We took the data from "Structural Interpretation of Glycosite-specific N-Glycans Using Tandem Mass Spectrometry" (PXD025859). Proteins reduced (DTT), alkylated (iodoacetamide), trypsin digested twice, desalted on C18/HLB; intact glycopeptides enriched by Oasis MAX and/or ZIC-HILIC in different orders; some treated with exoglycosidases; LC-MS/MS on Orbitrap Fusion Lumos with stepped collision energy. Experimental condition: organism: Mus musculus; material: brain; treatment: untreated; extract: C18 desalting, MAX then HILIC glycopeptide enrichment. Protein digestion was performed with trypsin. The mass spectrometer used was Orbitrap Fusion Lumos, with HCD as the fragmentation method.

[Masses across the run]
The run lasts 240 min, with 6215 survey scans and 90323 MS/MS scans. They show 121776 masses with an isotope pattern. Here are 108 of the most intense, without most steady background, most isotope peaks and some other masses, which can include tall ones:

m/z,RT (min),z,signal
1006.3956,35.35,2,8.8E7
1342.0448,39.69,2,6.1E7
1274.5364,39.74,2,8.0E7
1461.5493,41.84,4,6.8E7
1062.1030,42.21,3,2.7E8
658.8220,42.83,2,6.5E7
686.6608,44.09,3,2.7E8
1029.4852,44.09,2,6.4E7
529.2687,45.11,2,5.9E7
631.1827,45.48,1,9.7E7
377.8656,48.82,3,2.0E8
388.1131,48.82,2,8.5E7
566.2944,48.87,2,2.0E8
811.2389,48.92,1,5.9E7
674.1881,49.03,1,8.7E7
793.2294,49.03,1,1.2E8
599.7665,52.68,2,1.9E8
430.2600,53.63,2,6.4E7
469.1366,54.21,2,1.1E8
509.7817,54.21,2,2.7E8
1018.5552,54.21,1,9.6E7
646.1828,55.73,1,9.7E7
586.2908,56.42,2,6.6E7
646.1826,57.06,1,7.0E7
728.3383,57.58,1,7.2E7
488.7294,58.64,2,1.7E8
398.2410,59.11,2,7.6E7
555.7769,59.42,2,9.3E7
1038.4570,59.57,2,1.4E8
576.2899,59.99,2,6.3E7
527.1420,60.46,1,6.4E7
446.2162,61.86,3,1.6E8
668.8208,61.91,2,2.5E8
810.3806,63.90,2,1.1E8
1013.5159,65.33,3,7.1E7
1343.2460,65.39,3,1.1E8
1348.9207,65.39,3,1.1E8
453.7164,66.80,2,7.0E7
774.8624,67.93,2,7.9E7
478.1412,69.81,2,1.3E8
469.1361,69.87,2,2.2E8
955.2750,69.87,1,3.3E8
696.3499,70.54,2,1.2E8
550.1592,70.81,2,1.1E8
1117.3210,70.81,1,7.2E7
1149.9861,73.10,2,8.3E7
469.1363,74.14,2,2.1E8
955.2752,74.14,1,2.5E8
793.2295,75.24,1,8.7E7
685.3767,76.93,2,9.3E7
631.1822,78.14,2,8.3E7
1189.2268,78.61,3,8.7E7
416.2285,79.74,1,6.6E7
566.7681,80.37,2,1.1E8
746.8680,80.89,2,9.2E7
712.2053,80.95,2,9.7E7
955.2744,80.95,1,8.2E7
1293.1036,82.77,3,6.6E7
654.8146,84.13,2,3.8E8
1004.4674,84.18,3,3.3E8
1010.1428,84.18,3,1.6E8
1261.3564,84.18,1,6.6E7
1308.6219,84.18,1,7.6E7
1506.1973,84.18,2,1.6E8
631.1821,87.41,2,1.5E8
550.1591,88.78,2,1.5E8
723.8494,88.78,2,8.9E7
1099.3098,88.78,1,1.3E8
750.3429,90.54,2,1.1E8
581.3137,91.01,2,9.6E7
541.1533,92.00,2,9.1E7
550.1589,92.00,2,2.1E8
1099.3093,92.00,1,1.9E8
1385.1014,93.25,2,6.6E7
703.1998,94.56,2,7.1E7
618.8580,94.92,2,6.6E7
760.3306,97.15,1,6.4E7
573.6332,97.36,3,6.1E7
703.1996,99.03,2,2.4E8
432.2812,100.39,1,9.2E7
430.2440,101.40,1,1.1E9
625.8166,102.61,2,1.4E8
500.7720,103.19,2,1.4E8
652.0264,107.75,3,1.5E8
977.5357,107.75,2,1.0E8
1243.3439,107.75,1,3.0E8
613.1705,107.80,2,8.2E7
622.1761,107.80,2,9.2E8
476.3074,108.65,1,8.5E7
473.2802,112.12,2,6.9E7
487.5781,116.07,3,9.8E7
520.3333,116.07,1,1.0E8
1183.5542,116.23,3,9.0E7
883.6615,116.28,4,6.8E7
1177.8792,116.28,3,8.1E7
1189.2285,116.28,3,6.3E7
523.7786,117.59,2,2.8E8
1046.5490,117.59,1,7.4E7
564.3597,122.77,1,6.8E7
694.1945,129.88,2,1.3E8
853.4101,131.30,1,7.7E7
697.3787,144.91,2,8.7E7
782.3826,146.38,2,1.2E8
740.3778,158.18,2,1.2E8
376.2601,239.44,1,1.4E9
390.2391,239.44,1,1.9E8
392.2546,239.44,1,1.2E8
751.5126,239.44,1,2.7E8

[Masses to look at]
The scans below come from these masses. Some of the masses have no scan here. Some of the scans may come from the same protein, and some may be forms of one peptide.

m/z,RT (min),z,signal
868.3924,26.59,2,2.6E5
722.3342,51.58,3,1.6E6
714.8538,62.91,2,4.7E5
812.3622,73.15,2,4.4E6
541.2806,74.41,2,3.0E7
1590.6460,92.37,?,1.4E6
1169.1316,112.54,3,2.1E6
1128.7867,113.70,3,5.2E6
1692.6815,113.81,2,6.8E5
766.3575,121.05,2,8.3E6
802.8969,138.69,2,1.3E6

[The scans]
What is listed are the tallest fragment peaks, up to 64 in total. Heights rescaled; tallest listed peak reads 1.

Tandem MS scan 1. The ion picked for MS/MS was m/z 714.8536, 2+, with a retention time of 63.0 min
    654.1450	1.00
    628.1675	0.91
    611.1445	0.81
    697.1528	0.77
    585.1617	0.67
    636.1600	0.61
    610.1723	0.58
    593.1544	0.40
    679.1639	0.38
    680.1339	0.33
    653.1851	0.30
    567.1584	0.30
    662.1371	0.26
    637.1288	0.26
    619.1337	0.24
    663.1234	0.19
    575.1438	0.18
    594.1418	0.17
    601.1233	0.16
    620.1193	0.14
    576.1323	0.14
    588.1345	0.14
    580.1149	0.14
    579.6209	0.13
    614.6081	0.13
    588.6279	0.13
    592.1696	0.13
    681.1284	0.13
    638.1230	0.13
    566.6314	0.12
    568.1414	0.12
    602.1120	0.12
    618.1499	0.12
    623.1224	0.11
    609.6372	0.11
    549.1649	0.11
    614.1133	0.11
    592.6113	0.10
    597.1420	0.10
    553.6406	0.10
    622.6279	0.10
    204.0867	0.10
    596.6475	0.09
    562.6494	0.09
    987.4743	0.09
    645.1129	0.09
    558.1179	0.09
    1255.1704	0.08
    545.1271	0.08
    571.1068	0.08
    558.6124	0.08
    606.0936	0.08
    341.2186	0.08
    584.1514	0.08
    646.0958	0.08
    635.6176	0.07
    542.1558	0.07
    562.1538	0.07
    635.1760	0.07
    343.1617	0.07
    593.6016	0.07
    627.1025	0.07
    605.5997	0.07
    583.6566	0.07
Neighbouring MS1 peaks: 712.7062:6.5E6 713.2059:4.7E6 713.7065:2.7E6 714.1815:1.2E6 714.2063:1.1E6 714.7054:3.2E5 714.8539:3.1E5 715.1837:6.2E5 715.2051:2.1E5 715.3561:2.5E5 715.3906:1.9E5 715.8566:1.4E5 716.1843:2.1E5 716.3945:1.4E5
Peptide: VNEVDVSEVSHSK [0.60]
Assigned peaks: {"y9+": 987.47, "b3+": 343.16}

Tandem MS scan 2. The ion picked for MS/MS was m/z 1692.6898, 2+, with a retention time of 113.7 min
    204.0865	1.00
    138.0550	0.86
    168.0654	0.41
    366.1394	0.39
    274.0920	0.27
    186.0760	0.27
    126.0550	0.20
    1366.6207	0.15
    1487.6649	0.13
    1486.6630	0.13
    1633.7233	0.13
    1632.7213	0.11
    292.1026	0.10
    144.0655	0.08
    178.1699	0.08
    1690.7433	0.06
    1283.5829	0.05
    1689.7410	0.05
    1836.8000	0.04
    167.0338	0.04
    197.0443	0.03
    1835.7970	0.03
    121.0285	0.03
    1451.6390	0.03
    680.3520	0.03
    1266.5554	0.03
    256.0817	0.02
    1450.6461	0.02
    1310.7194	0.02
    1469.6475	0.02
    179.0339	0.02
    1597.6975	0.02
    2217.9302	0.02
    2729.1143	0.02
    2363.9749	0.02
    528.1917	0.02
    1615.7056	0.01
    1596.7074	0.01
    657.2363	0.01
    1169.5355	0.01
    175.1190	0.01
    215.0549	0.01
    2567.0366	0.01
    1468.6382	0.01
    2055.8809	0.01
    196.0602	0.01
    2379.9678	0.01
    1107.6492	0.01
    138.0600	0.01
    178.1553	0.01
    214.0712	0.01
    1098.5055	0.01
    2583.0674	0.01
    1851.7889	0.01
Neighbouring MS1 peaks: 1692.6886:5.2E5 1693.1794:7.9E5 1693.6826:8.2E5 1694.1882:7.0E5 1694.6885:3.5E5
Peptide: NATGMEVGWYR plus an N-glycan near 2101 Da; its composition is open [0.90]
Assigned peaks: {"HexNAc": 204.09, "HexNAc fragment": 138.06, "HexNAc-2H2O": 168.07, "HexHexNAc": 366.14, "NeuAc-H2O": 274.09, "HexNAc-H2O": 186.08, "Y1+ iso1": 1487.66, "Y1+": 1486.66, "Y1+Fuc+ iso1": 1633.72, "Y1+Fuc+": 1632.72, "NeuAc": 292.10, "HexNAc fragment": 144.07, "Y2+ iso1": 1690.74, "Y0+": 1283.58, "Y2+": 1689.74, "Y2+Fuc+ iso1": 1836.80, "Y2+Fuc+": 1835.80, "y5+": 680.35, "Hex2HexNAc": 528.19, "HexHexNAcNeuAc": 657.24, "y10+": 1169.54, "y1+": 175.12, "y9+": 1098.51, "Y3+": 1851.79}

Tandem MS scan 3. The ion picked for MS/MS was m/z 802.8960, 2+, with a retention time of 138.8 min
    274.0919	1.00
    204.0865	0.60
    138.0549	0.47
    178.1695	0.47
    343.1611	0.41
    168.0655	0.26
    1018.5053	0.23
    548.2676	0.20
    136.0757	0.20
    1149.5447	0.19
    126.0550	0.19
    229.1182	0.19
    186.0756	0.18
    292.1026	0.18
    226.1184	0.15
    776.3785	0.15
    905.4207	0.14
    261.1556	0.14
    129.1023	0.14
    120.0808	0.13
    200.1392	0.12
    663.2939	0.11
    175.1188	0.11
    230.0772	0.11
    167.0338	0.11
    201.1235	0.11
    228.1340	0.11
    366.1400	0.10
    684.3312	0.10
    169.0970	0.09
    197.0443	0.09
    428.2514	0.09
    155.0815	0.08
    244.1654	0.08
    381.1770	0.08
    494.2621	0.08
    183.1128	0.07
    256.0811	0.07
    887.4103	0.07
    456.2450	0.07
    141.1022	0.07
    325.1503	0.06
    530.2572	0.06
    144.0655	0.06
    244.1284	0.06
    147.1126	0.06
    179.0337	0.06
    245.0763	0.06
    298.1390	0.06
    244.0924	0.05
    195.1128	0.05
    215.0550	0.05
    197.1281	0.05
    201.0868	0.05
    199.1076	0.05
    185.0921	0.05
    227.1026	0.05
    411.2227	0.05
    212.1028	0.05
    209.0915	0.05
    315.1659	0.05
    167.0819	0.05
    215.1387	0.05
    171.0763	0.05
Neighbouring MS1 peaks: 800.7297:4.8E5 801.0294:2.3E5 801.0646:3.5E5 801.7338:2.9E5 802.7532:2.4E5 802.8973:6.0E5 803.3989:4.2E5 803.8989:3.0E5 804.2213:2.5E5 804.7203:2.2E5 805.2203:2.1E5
Peptide: LDNLMLELDGTENK [0.99]
Assigned peaks: {"b3+": 343.16, "y9+": 1018.51, "y5+": 548.27, "y10+": 1149.54, "b2+": 229.12, "y7+": 776.38, "y8+": 905.42, "y2+": 261.16, "y1-H2O+": 129.10, "y6+": 663.29, "a2+": 201.12, "a4+": 428.25, "y8-H2O+": 887.41, "b4+": 456.25, "b3-H2O+": 325.15, "y5-H2O+": 530.26, "y2-NH3+": 244.13, "y1+": 147.11, "a3+": 315.17}

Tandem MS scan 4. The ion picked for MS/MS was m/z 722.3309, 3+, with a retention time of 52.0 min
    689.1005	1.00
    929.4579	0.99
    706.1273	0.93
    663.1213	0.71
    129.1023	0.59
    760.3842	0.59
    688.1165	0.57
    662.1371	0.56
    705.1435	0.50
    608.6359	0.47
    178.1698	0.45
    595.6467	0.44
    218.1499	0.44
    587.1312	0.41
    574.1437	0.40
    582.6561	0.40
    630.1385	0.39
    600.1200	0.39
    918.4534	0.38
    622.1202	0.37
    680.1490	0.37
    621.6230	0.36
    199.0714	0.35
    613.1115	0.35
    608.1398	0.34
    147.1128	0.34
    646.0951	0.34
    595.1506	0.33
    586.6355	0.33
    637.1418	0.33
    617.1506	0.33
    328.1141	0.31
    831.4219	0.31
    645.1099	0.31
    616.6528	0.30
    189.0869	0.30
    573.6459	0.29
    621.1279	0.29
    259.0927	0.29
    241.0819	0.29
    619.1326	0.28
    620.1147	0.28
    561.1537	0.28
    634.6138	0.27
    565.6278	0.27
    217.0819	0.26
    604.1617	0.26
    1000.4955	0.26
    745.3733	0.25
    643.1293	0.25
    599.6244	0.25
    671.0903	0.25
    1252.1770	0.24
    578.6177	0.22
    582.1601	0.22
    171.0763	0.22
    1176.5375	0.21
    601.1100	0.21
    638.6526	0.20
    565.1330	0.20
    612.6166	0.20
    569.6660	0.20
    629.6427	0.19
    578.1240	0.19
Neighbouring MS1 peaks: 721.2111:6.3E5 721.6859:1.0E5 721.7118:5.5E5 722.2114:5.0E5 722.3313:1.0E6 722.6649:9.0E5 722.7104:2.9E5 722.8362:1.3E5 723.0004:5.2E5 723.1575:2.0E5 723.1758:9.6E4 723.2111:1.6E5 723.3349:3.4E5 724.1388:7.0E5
Peptide: ESEEEEKKEESAGEEQVAK [0.90]
Assigned peaks: {"y1-H2O+": 129.10, "y7+": 760.38, "y2+": 218.15, "y9+": 918.45, "b2-H2O+": 199.07, "y1+": 147.11, "b3-H2O+": 328.11, "y8+": 831.42, "a2+": 189.09, "b2+": 217.08, "y11+": 1176.54}

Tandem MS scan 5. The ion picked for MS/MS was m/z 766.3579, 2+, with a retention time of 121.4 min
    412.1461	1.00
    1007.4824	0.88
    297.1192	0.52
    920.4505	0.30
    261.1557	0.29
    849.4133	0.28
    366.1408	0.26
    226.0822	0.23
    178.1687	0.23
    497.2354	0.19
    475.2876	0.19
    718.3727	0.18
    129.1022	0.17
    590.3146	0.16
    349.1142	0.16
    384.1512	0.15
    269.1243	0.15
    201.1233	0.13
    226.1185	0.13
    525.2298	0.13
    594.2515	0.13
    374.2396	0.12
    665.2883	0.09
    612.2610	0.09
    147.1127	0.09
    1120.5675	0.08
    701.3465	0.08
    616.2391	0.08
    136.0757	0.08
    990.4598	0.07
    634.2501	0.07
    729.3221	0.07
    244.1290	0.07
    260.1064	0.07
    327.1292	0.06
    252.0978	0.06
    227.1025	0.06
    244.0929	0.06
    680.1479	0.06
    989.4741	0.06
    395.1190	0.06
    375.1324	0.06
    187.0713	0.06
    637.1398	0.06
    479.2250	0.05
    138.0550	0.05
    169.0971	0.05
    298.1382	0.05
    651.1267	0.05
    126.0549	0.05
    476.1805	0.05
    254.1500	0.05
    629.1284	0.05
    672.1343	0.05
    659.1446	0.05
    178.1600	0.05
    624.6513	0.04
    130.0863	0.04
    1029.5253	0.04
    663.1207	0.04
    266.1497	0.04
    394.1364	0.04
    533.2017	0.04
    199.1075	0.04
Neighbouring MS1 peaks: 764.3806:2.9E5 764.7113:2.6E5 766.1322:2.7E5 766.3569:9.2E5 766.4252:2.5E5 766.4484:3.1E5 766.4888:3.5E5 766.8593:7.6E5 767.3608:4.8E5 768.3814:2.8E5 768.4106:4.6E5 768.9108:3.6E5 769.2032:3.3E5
Peptide: [-17.0265]-QNADISAMQDTINK [0.99]
Assigned peaks: {"b4+": 412.15, "y9+": 1007.48, "b3+": 297.12, "y8+": 920.45, "y2+": 261.16, "y7+": 849.41, "b2+": 226.08, "a5+": 497.24, "y4+": 475.29, "y6+": 718.37, "y1-H2O+": 129.10, "y5+": 590.31, "a4+": 384.15, "a3+": 269.12, "int. IS": 201.12, "b5+": 525.23, "b6-H2O+": 594.25, "y3+": 374.24, "b7-H2O+": 665.29, "b6+": 612.26, "y1+": 147.11, "y10+": 1120.57, "y6-NH3+": 701.35, "y9-NH3+": 990.46, "y2-NH3+": 244.13, "int. MQ": 260.11, "int. QD": 244.09, "y9-H2O+": 989.47, "b4-NH3+": 395.12, "int. MQD": 375.13, "int. AD": 187.07, "int. MQDT": 476.18, "y1-NH3+": 130.09, "b4-H2O+": 394.14}

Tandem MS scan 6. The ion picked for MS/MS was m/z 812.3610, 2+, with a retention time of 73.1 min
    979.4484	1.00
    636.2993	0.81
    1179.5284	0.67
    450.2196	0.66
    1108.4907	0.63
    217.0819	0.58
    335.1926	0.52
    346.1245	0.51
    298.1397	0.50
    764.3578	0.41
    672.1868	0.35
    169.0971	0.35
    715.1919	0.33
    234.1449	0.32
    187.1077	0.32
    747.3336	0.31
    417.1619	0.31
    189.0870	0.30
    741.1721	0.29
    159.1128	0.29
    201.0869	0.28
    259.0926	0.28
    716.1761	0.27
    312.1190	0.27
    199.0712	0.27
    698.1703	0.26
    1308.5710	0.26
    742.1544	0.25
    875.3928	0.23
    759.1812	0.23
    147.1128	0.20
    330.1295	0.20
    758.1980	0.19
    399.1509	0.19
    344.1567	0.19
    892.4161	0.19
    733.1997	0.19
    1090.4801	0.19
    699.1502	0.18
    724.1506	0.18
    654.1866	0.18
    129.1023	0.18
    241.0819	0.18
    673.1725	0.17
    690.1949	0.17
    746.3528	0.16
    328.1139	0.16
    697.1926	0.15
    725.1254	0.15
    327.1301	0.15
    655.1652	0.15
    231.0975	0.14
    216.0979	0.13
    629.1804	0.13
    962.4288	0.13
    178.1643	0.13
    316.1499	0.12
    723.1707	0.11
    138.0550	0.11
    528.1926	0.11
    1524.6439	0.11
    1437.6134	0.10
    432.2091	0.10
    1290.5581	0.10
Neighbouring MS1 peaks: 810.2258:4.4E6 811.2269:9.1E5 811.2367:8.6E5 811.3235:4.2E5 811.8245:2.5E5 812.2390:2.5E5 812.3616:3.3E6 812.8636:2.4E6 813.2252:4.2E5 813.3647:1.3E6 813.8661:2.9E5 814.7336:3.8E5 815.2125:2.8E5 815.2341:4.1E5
Peptide: VSEEAESQQWDTSK [0.99]
Assigned peaks: {"y8+": 979.45, "y5+": 636.30, "y10+": 1179.53, "y4+": 450.22, "y9+": 1108.49, "int. SE": 217.08, "y3+": 335.19, "int. SEE": 346.12, "b3-H2O+": 298.14, "y6+": 764.36, "b2-H2O+": 169.10, "y2+": 234.14, "b2+": 187.11, "y6-NH3+": 747.33, "int. SEEA": 417.16, "int. TS": 189.09, "a2+": 159.11, "int. EA": 201.09, "int. EE": 259.09, "int. EEA-H2O": 312.12, "int. SE-H2O": 199.07, "y11+": 1308.57, "y7-NH3+": 875.39, "y1+": 147.11, "int. EEA": 330.13, "int. SQQ": 344.16, "y7+": 892.42, "y9-H2O+": 1090.48, "y1-H2O+": 129.10, "int. EE-H2O": 241.08, "y6-H2O+": 746.35, "int. SEE-H2O": 328.11, "int. EE-CO": 231.10, "int. SQ": 216.10, "y8-NH3+": 962.43, "b3+": 316.15, "y13+": 1524.64, "y12+": 1437.61, "y4-H2O+": 432.21, "y11-H2O+": 1290.56}

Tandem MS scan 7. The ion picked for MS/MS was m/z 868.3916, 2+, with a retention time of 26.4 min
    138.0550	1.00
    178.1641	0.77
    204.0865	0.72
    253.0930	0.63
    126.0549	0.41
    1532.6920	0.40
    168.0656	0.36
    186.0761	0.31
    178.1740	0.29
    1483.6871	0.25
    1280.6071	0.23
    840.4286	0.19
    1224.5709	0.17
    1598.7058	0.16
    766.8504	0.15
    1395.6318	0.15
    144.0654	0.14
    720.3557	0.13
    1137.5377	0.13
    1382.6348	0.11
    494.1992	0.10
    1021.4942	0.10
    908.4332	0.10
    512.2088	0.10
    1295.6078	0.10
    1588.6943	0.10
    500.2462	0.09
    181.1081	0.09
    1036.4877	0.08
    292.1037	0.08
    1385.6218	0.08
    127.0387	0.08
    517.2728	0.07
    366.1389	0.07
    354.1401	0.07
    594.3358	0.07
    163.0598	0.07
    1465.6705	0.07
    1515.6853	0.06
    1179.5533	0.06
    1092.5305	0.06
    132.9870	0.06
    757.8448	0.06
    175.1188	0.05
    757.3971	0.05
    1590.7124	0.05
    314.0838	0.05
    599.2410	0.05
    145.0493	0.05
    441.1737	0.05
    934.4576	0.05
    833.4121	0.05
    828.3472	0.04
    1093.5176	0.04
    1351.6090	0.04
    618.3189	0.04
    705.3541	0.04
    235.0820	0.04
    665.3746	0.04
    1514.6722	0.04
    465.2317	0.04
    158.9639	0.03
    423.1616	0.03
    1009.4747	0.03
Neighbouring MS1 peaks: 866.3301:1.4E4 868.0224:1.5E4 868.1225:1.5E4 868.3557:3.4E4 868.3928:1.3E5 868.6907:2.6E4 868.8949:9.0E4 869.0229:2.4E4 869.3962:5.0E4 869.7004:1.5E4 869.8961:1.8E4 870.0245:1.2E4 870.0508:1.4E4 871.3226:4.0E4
Peptide: HDTSASTQS[+203.0794]TPASSR [0.75]; HDTSASTQSTPASS[+203.0794]R [0.10]
The doubt is over which residue is modified.
Assigned peaks (top candidate): {"b2+": 253.09, "y13+": 1483.69, "y10+": 1224.57, "y14+": 1598.71, "y9+": 1137.54, "y12+": 1382.63, "b5-H2O+": 494.20, "y7+": 908.43, "b5+": 512.21, "y11+": 1295.61, "y5-NH3+": 500.25, "y8+": 1036.49, "y5+": 517.27, "b3+": 354.14, "y13-H2O+": 1465.67, "y1+": 175.12, "b6+": 599.24, "b4+": 441.17, "b8+": 828.35, "y6+": 618.32, "b2-H2O+": 235.08, "b4-H2O+": 423.16}

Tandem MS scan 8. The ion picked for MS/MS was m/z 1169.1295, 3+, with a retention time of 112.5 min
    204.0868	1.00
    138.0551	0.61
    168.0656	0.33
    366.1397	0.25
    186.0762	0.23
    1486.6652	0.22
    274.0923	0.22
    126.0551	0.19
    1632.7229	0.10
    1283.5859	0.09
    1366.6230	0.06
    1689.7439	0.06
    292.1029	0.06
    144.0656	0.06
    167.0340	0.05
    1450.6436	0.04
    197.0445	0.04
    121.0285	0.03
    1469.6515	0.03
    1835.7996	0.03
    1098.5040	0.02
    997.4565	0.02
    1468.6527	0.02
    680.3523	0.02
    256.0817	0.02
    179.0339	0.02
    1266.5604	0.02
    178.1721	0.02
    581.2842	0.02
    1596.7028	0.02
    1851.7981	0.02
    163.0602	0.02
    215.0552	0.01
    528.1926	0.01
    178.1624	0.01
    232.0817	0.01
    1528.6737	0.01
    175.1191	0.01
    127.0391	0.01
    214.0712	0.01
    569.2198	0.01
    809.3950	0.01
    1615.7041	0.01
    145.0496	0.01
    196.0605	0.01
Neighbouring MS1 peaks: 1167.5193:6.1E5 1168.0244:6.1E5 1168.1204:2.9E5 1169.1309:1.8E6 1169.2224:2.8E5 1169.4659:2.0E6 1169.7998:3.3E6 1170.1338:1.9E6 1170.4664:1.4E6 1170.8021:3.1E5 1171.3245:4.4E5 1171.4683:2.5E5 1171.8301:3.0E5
Peptide: N[+2221.7878]ATGMEVGWYR [0.90]
Assigned peaks: {"HexNAc": 204.09, "HexNAc fragment": 138.06, "HexNAc-2H2O": 168.07, "HexHexNAc": 366.14, "HexNAc-H2O": 186.08, "Y1+": 1486.67, "NeuAc-H2O": 274.09, "Y1+Fuc+": 1632.72, "Y0+": 1283.59, "Y2+": 1689.74, "NeuAc": 292.10, "HexNAc fragment": 144.07, "Y2+Fuc+": 1835.80, "y9+": 1098.50, "y8+": 997.46, "y5+": 680.35, "y4+": 581.28, "Y3+": 1851.80, "Hex2HexNAc": 528.19, "y1+": 175.12, "y6+": 809.40}

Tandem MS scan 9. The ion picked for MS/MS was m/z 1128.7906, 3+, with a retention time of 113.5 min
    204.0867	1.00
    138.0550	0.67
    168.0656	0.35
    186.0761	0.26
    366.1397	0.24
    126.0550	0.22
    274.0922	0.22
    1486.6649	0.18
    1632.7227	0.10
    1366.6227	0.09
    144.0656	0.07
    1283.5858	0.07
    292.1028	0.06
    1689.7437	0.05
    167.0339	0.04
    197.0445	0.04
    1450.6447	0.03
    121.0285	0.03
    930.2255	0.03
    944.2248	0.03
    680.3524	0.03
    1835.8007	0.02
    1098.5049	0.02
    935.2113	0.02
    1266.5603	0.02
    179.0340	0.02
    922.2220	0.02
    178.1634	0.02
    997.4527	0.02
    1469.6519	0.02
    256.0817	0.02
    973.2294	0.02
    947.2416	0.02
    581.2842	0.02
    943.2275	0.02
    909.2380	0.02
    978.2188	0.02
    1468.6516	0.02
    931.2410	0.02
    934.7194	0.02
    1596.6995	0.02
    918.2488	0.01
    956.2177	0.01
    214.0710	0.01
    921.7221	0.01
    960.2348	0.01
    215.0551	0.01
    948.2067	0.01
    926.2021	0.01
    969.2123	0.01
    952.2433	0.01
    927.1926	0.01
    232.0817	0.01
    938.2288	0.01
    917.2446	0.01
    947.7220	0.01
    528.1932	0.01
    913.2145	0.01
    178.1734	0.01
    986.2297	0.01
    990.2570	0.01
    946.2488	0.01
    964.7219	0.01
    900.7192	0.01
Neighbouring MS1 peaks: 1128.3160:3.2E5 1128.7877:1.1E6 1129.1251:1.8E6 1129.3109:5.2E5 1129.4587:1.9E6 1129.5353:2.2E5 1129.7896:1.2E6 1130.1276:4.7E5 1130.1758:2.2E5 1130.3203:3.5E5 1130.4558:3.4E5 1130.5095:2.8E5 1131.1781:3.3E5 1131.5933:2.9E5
Peptide: N[+2100.7615]ATGMEVGWYR [0.90]
Assigned peaks: {"HexNAc": 204.09, "HexNAc fragment": 138.06, "HexNAc-2H2O": 168.07, "HexNAc-H2O": 186.08, "HexHexNAc": 366.14, "NeuAc-H2O": 274.09, "Y1+": 1486.66, "Y1+Fuc+": 1632.72, "HexNAc fragment": 144.07, "Y0+": 1283.59, "NeuAc": 292.10, "Y2+": 1689.74, "y5+": 680.35, "Y2+Fuc+": 1835.80, "y9+": 1098.50, "y8+": 997.45, "y4+": 581.28, "Hex2HexNAc": 528.19}

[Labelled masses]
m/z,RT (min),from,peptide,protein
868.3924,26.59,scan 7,HDTSASTQS[+203.0794]TPASSR (uncertain),"Sptbn1, if the peptide is right"
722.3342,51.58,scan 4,ESEEEEKKEESAGEEQVAK,Nefl
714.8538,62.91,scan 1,VNEVDVSEVSHSK (uncertain),"Dlg2, if the peptide is right"
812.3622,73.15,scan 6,VSEEAESQQWDTSK,Sptbn1
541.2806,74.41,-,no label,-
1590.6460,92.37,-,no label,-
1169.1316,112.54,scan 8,N[+2221.7878]ATGMEVGWYR,Mog
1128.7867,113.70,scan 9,N[+2100.7615]ATGMEVGWYR,Mog
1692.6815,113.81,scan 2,"NATGMEVGWYR, glycosylated (about 2101 Da of glycan, composition uncertain)",Mog
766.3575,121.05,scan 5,[-17.0265]-QNADISAMQDTINK,Nefl
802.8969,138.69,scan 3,LDNLMLELDGTENK,Eno2

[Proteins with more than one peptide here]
- Scans 4 and 5: 2 peptides of Neurofilament light polypeptide (Nefl, P08551). These scans cover residues 341-354 and 522-540 of its 543 residues.